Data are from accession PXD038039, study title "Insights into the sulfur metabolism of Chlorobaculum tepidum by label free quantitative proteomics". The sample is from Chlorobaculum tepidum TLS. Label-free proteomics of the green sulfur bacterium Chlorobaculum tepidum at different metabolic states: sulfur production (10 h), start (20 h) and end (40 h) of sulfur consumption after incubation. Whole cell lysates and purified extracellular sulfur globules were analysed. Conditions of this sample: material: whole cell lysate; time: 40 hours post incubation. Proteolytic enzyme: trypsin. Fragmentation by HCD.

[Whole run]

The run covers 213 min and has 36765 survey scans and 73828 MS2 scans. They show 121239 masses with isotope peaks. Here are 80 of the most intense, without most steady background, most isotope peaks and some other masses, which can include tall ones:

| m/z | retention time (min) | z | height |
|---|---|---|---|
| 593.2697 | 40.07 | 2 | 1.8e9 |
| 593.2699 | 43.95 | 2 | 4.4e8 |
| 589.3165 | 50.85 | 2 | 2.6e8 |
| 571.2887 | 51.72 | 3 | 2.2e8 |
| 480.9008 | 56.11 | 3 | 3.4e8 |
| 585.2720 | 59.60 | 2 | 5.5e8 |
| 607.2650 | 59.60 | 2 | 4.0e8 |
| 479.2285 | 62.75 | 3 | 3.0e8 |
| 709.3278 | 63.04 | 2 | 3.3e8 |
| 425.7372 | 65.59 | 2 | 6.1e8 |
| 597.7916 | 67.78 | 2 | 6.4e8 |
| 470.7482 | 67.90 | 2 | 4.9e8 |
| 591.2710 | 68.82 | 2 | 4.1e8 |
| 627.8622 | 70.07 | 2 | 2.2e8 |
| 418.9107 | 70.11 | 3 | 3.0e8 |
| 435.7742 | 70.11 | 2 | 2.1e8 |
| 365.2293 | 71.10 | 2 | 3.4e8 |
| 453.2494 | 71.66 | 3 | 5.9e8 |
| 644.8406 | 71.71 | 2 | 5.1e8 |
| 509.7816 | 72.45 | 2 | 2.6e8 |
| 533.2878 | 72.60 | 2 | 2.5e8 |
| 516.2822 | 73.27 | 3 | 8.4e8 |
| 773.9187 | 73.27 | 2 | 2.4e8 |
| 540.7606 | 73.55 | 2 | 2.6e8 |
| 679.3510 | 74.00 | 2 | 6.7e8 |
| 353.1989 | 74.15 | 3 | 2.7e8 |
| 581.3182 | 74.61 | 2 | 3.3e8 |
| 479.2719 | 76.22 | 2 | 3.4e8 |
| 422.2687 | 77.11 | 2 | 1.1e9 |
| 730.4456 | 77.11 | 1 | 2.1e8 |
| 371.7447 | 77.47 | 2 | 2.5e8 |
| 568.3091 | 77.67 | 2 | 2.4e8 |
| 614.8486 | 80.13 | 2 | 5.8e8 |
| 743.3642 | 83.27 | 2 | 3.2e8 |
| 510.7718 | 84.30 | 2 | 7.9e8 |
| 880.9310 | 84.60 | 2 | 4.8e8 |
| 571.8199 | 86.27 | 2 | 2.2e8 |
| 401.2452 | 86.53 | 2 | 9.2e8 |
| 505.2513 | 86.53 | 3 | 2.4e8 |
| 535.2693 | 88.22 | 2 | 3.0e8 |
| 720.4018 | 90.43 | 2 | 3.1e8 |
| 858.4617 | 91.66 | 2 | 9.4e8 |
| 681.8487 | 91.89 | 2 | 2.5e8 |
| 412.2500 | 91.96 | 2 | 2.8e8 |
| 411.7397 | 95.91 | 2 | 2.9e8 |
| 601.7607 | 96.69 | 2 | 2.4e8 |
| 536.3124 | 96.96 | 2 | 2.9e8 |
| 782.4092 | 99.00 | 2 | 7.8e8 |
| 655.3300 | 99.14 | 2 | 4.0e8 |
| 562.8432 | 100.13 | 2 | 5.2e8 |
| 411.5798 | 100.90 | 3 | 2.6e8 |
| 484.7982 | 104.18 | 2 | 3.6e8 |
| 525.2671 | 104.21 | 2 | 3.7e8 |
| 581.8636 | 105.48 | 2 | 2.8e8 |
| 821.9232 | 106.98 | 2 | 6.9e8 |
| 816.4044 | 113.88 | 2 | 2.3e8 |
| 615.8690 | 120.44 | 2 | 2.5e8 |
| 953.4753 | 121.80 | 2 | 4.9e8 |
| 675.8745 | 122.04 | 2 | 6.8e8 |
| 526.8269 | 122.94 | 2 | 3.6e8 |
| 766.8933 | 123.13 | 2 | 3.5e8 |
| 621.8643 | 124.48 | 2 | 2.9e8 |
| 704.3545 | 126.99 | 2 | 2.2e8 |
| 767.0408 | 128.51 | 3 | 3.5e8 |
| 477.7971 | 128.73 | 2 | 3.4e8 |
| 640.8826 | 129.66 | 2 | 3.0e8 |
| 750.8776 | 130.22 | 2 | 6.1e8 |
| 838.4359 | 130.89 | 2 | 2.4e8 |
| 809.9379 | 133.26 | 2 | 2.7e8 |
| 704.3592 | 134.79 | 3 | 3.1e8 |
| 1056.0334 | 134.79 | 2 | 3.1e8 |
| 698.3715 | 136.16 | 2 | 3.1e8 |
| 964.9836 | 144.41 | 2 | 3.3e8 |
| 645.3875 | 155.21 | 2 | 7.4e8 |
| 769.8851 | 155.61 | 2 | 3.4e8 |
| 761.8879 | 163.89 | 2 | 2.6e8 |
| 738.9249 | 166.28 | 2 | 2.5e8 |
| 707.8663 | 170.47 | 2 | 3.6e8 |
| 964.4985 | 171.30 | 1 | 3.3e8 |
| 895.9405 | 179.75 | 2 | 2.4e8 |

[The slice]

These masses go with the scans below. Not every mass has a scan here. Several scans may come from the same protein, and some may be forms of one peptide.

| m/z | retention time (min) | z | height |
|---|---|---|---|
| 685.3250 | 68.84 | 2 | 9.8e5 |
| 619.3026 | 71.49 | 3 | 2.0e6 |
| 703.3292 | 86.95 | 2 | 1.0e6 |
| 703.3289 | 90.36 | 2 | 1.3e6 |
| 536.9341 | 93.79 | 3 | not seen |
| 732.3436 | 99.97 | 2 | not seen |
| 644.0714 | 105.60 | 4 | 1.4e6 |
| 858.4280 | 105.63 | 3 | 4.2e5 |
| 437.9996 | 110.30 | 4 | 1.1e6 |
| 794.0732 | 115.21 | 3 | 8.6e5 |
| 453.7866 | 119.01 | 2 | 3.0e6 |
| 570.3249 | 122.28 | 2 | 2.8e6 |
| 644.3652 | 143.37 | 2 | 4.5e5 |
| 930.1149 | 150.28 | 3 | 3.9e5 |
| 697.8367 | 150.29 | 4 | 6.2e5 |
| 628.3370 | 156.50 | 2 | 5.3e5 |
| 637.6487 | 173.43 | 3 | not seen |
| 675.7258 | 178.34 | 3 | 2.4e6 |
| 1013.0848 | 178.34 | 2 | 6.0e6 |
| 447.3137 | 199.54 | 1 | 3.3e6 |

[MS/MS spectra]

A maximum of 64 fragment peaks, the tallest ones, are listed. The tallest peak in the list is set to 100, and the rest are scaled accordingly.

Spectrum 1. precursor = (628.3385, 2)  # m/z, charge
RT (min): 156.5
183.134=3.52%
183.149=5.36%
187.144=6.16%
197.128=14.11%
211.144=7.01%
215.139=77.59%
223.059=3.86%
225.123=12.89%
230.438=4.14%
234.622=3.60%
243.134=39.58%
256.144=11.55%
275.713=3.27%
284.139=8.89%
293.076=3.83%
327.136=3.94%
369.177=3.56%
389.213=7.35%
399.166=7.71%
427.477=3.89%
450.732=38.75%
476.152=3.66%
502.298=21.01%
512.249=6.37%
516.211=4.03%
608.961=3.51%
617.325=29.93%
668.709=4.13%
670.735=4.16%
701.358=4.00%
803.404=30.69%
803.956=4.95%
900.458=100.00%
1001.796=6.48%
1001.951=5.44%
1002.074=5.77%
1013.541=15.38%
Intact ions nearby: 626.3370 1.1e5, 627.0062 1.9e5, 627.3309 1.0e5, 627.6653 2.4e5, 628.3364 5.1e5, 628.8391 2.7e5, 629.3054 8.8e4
Top candidate: EILPWDLVDR
Chance of being right: 99%
Other candidates: nothing close
Annotated peaks: 900.458 = y7, 215.139 = a2, 243.134 = b2, 450.732 = y7²⁺, 803.404 = y6, 617.325 = y5, 502.298 = y4, 1013.541 = y8, 225.123 = b2-H2O, 256.144 = int. PW-CO, 284.139 = int. PW, 399.166 = int. PWD, 389.213 = y3, 211.144 = int. LP, 512.249 = int. LPWD, 183.149 = int. LP-CO

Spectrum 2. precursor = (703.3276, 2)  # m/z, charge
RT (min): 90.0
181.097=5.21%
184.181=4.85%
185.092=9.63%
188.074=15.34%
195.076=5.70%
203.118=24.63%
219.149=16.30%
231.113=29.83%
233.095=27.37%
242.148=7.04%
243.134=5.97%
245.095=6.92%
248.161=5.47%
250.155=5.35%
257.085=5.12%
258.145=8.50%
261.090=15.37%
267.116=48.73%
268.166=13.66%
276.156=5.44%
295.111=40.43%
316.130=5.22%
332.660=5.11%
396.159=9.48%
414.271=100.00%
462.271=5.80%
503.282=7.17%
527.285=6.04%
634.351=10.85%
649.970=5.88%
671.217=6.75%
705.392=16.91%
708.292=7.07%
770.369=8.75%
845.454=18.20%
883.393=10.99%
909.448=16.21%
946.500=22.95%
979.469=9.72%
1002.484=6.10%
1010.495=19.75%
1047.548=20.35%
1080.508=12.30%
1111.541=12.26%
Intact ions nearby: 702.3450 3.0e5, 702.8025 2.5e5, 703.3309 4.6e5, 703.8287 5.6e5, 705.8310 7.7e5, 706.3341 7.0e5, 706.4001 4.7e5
Top candidate: M(+15.99)FTTGM(+15.99)AGYPGLK
Chance of being right: 99%
Other candidates: nothing close
Annotated peaks: 414.271 = y4, 267.116 = a2, 295.111 = b2, 231.113 = b2-CH4SO, 946.500 = y10-CH4SO, 1047.548 = y11-CH4SO, 1010.495 = y10, 845.454 = y9-CH4SO, 705.392 = y7, 909.448 = y9, 268.166 = int. PGL, 1111.541 = y11, 634.351 = y6, 396.159 = b3

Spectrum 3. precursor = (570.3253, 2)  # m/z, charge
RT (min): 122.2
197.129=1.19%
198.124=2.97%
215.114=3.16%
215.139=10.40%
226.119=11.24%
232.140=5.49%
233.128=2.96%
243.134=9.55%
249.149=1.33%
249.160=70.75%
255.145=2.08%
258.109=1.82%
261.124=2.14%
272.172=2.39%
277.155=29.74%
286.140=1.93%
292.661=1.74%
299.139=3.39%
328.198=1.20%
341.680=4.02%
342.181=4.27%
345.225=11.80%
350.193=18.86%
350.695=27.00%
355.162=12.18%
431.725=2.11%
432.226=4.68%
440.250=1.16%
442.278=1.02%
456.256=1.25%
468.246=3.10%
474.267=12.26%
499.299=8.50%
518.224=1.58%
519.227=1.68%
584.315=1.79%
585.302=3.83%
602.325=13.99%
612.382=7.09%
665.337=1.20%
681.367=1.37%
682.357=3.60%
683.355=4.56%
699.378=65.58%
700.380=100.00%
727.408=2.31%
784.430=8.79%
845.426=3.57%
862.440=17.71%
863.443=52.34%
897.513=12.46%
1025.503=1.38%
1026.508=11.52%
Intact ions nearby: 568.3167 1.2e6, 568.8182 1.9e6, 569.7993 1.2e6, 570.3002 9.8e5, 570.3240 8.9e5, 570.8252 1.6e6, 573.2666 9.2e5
Top candidate: LELGDIGGIPR
Chance of being right: 90%
Other candidates: nothing close
Annotated peaks: 897.513 = y9, 215.139 = a2, 243.134 = b2, 784.430 = y8, 499.299 = y5, 612.382 = y6, 272.172 = y2, 727.408 = y7, 255.145 = y2-NH3, 442.278 = y4

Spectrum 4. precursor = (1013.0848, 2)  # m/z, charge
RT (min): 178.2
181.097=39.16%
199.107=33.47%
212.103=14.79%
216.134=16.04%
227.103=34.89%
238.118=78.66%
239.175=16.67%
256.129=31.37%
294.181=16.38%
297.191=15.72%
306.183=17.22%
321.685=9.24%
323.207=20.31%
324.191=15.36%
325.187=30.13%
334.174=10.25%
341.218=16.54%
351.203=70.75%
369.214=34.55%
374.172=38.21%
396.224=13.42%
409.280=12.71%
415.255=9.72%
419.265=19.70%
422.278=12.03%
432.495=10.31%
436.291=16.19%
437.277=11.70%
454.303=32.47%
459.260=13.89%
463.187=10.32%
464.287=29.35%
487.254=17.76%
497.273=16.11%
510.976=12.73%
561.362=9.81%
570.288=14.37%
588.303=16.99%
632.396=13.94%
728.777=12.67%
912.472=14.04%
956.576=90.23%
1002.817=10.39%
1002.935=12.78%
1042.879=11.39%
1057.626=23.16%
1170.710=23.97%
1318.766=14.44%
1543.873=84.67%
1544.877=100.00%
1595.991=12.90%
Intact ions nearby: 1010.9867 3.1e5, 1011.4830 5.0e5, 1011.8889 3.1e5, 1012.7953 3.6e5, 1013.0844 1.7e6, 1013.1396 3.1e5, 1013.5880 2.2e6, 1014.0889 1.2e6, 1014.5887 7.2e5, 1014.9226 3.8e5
Top candidate: LGPTLPEFLTPNIATTLVK
Chance of being right: 90%
Other candidates: nothing close
Annotated peaks: 1544.877 = y14 13C, 956.576 = y9, 1543.873 = y14, 238.118 = int. GPT-H2O, 351.203 = b4-H2O, 374.172 = int. PEF, 369.214 = b4, 256.129 = int. GPT, 325.187 = int. PNI, 464.287 = b5-H2O, 1170.710 = y11, 1057.626 = y10, 487.254 = int. LPEF, 588.303 = int. PEFLT, 341.218 = a4, 497.273 = int. PNIAT, 632.396 = y6, 459.260 = int. FLTP, 396.224 = int. PNIA, 561.362 = y5, 415.255 = int. TTLV

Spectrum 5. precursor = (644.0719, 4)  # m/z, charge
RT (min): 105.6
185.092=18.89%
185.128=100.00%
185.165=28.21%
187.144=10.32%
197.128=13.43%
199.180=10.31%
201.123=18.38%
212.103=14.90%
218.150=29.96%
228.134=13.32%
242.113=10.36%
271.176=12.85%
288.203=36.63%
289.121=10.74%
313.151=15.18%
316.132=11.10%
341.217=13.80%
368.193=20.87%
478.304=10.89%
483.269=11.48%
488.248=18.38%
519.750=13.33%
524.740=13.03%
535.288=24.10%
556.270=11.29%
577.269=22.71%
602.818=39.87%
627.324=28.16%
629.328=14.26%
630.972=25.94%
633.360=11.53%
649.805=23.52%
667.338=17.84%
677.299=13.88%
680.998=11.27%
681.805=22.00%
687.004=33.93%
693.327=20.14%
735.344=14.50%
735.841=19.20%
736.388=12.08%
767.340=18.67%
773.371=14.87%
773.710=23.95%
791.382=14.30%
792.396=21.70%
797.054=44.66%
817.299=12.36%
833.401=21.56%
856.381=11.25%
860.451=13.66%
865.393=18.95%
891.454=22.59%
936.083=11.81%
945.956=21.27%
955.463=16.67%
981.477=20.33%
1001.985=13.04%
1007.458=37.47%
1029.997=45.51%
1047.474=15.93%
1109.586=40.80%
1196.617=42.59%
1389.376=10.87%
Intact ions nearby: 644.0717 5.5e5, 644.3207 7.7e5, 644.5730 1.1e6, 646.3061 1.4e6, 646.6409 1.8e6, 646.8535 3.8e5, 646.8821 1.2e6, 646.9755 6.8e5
Top candidate: ALAGTTPAHDAANWSGSTKEEFLAK
Chance of being right: 90%
Other candidates: nothing close
Annotated peaks: 185.128 = b2, 1029.997 = y19²⁺, 797.054 = y23³⁺, 1196.617 = y11, 1109.586 = y10, 687.004 = y19³⁺, 218.150 = y2, 630.972 = y17³⁺, 773.710 = y22³⁺ 13C, 945.956 = y17²⁺, 981.477 = y18²⁺, 201.123 = y2-NH3, 773.371 = y22³⁺, 736.388 = y6, 483.269 = y8²⁺, 478.304 = y4

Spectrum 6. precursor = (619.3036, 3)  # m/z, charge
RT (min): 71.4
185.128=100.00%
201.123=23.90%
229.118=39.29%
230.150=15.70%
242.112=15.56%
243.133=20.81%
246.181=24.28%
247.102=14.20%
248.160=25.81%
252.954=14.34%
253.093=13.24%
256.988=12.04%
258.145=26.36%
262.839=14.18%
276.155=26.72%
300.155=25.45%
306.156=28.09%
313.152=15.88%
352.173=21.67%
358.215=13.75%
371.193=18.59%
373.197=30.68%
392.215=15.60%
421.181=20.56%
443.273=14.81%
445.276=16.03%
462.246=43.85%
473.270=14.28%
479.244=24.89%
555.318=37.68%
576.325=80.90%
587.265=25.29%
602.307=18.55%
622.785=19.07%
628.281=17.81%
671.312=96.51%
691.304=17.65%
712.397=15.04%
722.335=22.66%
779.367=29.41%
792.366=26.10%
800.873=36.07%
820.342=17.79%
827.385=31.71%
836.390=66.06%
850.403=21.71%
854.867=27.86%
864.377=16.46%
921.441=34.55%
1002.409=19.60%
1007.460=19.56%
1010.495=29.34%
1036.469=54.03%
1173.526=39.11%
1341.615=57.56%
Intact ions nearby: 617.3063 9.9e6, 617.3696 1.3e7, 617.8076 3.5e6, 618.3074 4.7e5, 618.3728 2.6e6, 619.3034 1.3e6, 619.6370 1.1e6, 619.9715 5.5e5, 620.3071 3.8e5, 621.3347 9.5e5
Compared with scan 5, this peptide measures about 717.37 Da lighter. Shared peaks include that scan's b2. Shifted by that mass, divided by the ion's charge: scan 5's y10 to 392.215 (y4 here), y11 to 479.244 (y5 here), y17²⁺ to 587.265 (y11²⁺ here), y18²⁺ to 622.785 (y12²⁺ here), y19²⁺ to 671.312 (y13²⁺ here).
Top candidate: ALAGTTPAHDAANWSGSTK
Chance of being right: 99%
Other candidates: nothing close
Annotated peaks: 185.128 = b2, 671.312 = y13²⁺, 836.390 = y17²⁺, 1341.615 = y13, 1036.469 = y10, 1173.526 = y11, 800.873 = y16²⁺, 921.441 = y9, 827.385 = y17-H2O²⁺, 779.367 = y7, 306.156 = int. PAH, 248.160 = y2, 300.155 = int. TTP, 587.265 = y11²⁺, 479.244 = y5, 850.403 = y8, 421.181 = int. PAHD, 622.785 = y12²⁺, 371.193 = int. TTPA, 230.150 = y2-H2O, 392.215 = y4, 253.093 = int. HD

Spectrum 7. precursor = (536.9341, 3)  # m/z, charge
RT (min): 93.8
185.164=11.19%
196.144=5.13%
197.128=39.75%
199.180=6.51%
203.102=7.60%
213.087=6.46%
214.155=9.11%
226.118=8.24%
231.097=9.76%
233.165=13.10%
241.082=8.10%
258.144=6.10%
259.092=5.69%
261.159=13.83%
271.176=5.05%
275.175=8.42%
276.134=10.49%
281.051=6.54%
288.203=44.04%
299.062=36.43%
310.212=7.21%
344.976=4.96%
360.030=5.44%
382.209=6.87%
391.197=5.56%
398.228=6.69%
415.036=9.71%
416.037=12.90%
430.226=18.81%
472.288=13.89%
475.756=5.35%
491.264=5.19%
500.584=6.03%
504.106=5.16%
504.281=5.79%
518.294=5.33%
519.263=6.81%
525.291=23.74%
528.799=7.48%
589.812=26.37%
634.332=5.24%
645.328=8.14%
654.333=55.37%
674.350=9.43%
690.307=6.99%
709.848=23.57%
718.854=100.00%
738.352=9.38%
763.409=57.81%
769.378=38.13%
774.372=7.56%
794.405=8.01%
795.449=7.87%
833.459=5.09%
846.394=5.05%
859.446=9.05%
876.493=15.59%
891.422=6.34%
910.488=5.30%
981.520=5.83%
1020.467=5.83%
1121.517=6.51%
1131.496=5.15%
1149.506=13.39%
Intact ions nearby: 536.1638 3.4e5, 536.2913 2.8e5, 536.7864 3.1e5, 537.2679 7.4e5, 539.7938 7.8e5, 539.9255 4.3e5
Top candidate: ATEEEVREFTEIR
Chance of being right: 99%
Other candidates: nothing close
Annotated peaks: 718.854 = y11²⁺, 654.333 = y10²⁺, 288.203 = y2, 769.378 = y12²⁺, 589.812 = y9²⁺, 525.291 = y8²⁺, 709.848 = y11-H2O²⁺, 645.328 = y10-H2O²⁺, 794.405 = y6, 475.756 = y7²⁺, 518.294 = y4, 271.176 = y2-NH3

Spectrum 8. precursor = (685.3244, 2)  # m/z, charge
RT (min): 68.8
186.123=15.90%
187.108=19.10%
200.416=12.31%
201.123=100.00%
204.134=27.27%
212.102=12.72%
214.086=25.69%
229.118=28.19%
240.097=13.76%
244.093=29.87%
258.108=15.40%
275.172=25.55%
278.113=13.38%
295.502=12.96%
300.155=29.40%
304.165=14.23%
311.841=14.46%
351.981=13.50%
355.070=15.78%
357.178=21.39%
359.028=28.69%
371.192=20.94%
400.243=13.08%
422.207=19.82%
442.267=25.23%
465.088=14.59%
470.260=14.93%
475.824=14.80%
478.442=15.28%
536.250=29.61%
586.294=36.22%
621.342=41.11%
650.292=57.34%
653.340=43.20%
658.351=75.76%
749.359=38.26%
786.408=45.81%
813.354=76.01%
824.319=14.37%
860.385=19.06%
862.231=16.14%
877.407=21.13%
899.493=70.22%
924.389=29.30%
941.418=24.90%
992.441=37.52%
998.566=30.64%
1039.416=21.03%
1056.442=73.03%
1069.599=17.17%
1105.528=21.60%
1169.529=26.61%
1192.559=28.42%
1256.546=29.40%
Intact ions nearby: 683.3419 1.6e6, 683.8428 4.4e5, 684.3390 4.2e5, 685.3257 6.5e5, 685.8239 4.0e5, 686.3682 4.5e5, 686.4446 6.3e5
Top candidate: ISLDQYNNM(+15.99)AGK
Chance of being right: 99%
Other candidates: nothing close
Annotated peaks: 201.123 = b2, 813.354 = y7, 1056.442 = y9, 650.292 = y6, 749.359 = y7-CH4SO, 992.441 = y9-CH4SO, 586.294 = y6-CH4SO, 536.250 = y5, 1256.546 = y11, 924.389 = y8-NH3, 1192.559 = y11-CH4SO, 204.134 = y2, 1169.529 = y10, 275.172 = y3, 941.418 = y8, 1105.528 = y10-CH4SO, 357.178 = int. LDQ, 1039.416 = y9-NH3, 422.207 = y4, 187.108 = y2-NH3, 186.123 = y2-H2O

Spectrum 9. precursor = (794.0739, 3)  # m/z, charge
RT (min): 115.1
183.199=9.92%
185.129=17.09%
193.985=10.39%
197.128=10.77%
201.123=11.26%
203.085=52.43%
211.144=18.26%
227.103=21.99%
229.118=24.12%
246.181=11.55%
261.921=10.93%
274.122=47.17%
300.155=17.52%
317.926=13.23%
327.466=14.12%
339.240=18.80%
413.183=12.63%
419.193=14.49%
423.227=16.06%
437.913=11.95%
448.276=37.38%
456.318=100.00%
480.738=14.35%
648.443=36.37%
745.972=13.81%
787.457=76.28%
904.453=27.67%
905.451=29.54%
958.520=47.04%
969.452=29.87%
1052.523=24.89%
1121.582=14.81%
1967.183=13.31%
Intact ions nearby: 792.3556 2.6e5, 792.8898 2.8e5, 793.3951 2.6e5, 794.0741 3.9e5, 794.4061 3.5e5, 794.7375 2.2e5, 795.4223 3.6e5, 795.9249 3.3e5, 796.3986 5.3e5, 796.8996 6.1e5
Top candidate: AMALLDKANTETYGNPEITTVK
Chance of being right: 90%
Other candidates: nothing close
Annotated peaks: 787.457 = y7, 203.085 = b2, 274.122 = b3, 958.520 = y9, 448.276 = y4, 1121.582 = y10, 246.181 = y2

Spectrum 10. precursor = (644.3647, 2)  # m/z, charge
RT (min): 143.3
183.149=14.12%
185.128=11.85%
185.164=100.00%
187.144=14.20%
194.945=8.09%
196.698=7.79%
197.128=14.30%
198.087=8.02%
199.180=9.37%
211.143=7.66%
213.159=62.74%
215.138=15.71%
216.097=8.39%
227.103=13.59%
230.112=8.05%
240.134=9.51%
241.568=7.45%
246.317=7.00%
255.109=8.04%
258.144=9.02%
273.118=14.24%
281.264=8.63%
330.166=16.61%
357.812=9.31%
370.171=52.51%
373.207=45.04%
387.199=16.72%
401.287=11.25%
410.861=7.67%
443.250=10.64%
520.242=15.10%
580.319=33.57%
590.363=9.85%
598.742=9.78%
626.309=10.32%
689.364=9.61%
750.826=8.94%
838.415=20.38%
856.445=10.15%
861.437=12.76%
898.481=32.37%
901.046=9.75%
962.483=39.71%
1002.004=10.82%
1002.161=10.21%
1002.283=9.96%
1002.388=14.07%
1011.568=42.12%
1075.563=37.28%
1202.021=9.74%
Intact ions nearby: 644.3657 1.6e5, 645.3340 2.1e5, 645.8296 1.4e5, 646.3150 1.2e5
Top candidate: IVITDLLM(+15.99)PEK
Chance of being right: 99%
Other candidates: nothing close
Annotated peaks: 185.164 = a2, 213.159 = b2, 373.207 = y3, 1011.568 = y9-CH4SO, 962.483 = y8, 1075.563 = y9, 898.481 = y8-CH4SO, 330.166 = int. ITD, 520.242 = y4, 861.437 = y7, 443.250 = int. ITDL, 258.144 = y2-H2O

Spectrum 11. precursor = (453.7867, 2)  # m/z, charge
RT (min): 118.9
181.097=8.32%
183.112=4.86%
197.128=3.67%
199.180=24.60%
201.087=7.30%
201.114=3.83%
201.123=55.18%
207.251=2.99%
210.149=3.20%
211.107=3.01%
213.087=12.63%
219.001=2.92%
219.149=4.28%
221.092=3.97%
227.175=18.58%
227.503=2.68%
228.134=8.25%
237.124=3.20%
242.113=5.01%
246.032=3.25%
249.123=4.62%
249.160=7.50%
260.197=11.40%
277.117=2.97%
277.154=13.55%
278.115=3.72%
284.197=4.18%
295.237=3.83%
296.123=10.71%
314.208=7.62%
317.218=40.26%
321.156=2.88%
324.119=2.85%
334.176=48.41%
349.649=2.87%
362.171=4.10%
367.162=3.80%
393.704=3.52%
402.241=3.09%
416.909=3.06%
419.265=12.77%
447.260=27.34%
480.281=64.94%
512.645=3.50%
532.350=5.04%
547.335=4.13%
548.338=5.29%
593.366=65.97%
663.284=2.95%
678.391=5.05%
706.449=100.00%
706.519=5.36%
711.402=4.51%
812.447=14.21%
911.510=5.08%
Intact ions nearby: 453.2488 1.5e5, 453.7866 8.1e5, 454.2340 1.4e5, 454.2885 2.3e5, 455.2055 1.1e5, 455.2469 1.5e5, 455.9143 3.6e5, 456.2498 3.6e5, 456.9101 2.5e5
Top candidate: SLILYGIK
Chance of being right: 99%
Other candidates: nothing close
Annotated peaks: 706.449 = y6, 593.366 = y5, 480.281 = y4, 201.123 = b2, 334.176 = int. LYG, 317.218 = y3, 447.260 = int. ILYG, 199.180 = int. LI-CO, 227.175 = int. LI, 277.154 = int. LY, 260.197 = y2, 314.208 = b3, 249.160 = int. LY-CO, 183.112 = b2-H2O, 221.092 = int. YG

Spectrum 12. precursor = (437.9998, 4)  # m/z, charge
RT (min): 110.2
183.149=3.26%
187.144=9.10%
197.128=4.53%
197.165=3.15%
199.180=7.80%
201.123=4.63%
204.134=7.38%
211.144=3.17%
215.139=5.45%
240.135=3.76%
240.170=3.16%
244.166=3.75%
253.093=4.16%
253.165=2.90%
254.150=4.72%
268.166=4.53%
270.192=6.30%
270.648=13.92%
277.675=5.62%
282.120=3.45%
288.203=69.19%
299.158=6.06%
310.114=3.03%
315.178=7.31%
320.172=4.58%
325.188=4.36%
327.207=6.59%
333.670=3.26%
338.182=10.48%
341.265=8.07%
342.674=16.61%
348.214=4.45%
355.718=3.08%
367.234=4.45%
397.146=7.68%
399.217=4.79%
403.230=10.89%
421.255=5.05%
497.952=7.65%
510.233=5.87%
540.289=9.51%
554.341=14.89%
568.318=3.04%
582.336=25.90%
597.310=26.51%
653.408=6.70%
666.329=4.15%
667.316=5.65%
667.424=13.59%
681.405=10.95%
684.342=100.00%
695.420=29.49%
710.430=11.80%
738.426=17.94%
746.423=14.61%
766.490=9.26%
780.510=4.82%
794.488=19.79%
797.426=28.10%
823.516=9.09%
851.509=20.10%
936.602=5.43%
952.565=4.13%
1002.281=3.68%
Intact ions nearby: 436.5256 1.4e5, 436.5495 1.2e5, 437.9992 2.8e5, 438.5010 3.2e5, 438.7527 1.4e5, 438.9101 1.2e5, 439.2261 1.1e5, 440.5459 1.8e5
Top candidate: TGVGTRPGILISGHDLR
Chance of being right: 90%
Other candidates: nothing close
Annotated peaks: 684.342 = y6, 288.203 = y2, 797.426 = y7, 597.310 = y5, 342.674 = y6²⁺, 746.423 = y14²⁺, 270.648 = y4²⁺, 403.230 = y3, 540.289 = y4, 397.146 = int. SGHD, 497.952 = y14³⁺, 315.178 = int. GTR, 270.192 = y2-H2O, 299.158 = y5²⁺, 667.316 = y6-NH3, 399.217 = y7²⁺, 201.123 = int. IS, 268.166 = int. PGI, 253.093 = int. HD, 666.329 = y6-H2O, 952.565 = b10, 240.135 = b3-H2O, 282.120 = int. SGH, 333.670 = y6-H2O²⁺, 310.114 = int. GHD

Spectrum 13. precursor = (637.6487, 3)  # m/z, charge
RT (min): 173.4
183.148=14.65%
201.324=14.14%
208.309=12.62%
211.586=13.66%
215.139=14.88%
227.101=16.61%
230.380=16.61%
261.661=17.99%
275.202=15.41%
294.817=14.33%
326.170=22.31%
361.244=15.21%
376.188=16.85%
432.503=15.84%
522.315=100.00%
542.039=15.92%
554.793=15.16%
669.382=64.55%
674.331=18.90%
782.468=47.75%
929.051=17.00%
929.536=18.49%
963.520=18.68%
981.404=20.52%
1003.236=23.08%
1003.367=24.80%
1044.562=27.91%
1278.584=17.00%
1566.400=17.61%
Top candidate: unassigned

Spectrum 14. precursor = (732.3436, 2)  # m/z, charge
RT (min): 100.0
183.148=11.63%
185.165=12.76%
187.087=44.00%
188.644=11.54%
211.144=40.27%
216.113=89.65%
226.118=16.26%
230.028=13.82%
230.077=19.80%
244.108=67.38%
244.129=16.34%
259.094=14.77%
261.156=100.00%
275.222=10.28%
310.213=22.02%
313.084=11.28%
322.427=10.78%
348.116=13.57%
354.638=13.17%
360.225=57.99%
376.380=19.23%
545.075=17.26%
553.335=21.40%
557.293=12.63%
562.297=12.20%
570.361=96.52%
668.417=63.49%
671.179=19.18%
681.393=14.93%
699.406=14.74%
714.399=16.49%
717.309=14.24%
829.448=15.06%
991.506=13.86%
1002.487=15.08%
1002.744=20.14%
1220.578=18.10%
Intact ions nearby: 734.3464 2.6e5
Top candidate: GWNDYEEPLVNK
Chance of being right: 99%
Other candidates: nothing close
Annotated peaks: 261.156 = y2, 570.361 = y5, 216.113 = a2, 244.108 = b2, 360.225 = y3, 211.144 = int. PL, 310.213 = int. PLV, 553.335 = y5-NH3, 230.077 = int. ND, 1220.578 = y10, 244.129 = y2-NH3, 681.393 = y6-H2O, 259.094 = int. EE, 699.406 = y6, 991.506 = y8, 183.148 = int. PL-CO

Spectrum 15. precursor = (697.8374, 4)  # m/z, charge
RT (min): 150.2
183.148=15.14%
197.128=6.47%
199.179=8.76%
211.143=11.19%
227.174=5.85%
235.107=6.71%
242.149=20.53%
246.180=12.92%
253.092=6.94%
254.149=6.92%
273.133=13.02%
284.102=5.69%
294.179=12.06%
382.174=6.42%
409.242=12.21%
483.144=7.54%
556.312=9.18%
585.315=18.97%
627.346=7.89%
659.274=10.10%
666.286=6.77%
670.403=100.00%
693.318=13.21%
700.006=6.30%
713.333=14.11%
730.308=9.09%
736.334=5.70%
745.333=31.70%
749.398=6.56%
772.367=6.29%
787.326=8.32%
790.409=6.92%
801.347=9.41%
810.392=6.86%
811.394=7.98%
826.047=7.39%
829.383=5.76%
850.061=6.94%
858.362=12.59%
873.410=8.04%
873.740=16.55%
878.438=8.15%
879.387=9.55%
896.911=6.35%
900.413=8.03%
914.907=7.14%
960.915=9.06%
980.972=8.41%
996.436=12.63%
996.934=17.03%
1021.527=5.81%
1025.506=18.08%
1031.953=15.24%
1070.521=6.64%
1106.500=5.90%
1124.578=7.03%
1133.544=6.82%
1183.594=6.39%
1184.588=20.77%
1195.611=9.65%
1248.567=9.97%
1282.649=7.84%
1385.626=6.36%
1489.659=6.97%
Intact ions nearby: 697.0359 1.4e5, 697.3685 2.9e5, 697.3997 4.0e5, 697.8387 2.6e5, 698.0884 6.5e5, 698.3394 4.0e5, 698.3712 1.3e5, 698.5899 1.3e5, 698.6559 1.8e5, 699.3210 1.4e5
Top candidate: GLAAYTDHAAVLGYHDDDIYAFYVK
Chance of being right: 99%
Other candidates: nothing close
Annotated peaks: 242.149 = b3, 873.740 = y23³⁺ 13C, 693.318 = y11²⁺, 246.180 = y2, 409.242 = y3, 1248.567 = y10, 556.312 = y4, 873.410 = y23³⁺, 900.413 = b9, 627.346 = y5, 483.144 = int. HDDD, 826.047 = y21³⁺, 790.409 = y6, 1133.544 = y9, 1070.521 = b11, 382.174 = int. YAF, 1183.594 = b12, 1385.626 = y11, 829.383 = b8

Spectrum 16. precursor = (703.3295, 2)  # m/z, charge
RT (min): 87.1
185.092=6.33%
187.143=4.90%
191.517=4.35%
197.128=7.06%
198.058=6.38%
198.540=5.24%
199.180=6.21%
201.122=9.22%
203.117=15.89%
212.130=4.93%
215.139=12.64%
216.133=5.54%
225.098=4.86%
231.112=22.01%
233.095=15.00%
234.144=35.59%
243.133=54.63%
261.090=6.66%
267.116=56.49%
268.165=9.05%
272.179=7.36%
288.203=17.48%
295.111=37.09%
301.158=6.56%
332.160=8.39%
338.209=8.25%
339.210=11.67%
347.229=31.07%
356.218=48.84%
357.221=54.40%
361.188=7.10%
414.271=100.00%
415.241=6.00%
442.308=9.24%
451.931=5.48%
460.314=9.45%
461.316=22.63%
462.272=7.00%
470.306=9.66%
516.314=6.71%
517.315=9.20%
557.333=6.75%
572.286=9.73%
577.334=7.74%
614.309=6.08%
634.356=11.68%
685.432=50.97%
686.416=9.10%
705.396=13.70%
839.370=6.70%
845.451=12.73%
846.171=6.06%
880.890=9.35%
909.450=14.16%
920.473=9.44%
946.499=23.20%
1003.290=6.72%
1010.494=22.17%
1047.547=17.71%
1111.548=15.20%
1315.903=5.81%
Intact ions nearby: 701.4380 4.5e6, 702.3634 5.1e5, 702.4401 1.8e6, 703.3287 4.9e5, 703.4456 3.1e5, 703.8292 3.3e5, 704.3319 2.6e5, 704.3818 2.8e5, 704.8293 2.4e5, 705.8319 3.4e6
Same precursor as scan 2, but 3 min earlier. Shared peaks include that scan's b2, y4, y6, y7, y9, y10 and y11.
Top candidate: M(+15.99)FTTGM(+15.99)AGYPGLK
Chance of being right: 99%
Other candidates: nothing close
Annotated peaks: 414.271 = y4, 267.116 = a2, 295.111 = b2, 946.499 = y10-CH4SO, 1010.494 = y10, 231.112 = b2-CH4SO, 1047.547 = y11-CH4SO, 1111.548 = y11, 909.450 = y9, 705.396 = y7, 845.451 = y9-CH4SO, 634.356 = y6, 268.165 = int. PGL, 332.160 = b3-CH4SO, 577.334 = y5

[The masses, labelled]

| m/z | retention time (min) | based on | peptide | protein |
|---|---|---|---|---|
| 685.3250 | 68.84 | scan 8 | ISLDQYNNM(+15.99)AGK | PSP1 C-terminal domain-containing protein (Q8KDS6) |
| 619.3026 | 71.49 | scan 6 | ALAGTTPAHDAANWSGSTK | hcp |
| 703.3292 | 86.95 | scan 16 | M(+15.99)FTTGM(+15.99)AGYPGLK | hcp |
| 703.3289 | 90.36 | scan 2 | M(+15.99)FTTGM(+15.99)AGYPGLK | hcp |
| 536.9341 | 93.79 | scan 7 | ATEEEVREFTEIR | PSP1 C-terminal domain-containing protein (Q8KDS6) |
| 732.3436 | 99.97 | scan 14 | GWNDYEEPLVNK | Rhodanese domain-containing protein (Q8KE47) |
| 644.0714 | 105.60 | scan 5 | ALAGTTPAHDAANWSGSTKEEFLAK | hcp |
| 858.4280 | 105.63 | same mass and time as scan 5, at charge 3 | ALAGTTPAHDAANWSGSTKEEFLAK | hcp |
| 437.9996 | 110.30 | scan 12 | TGVGTRPGILISGHDLR | hcp |
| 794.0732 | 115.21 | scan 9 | AMALLDKANTETYGNPEITTVK | hcp |
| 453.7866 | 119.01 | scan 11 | SLILYGIK | hcp |
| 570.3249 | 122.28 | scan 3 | LELGDIGGIPR | hcp |
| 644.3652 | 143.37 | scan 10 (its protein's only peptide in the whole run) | IVITDLLM(+15.99)PEK | Response regulator (Q8KAU3) (rests on one peptide) |
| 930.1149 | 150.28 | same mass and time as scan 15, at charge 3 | GLAAYTDHAAVLGYHDDDIYAFYVK | hcp |
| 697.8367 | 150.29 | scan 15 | GLAAYTDHAAVLGYHDDDIYAFYVK | hcp |
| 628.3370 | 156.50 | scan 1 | EILPWDLVDR | Rhodanese domain-containing protein (Q8KE47) |
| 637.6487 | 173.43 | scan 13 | unknown | - |
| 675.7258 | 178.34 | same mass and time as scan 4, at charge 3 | LGPTLPEFLTPNIATTLVK | hcp |
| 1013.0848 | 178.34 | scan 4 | LGPTLPEFLTPNIATTLVK | hcp |
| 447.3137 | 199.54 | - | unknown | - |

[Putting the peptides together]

- Scans 1 and 14: 2 peptides of Rhodanese domain-containing protein (CT0843, Q8KE47). These scans cover residues 17-26 and 117-128 of its 157 residues.
- Scans 2, 3, 4, 5, 6, 9, 11, 12, 15 and 16: 9 peptides of Hydroxylamine reductase (hcp, Q8KBT4). These scans cover residues 93-117, 137-169, 197-235, 312-324, 428-438 and 500-518 of its 539 residues.
- Scans 7 and 8: 2 peptides of PSP1 C-terminal domain-containing protein (CT0968, Q8KDS6). These scans cover residues 113-125 and 316-327 of its 333 residues.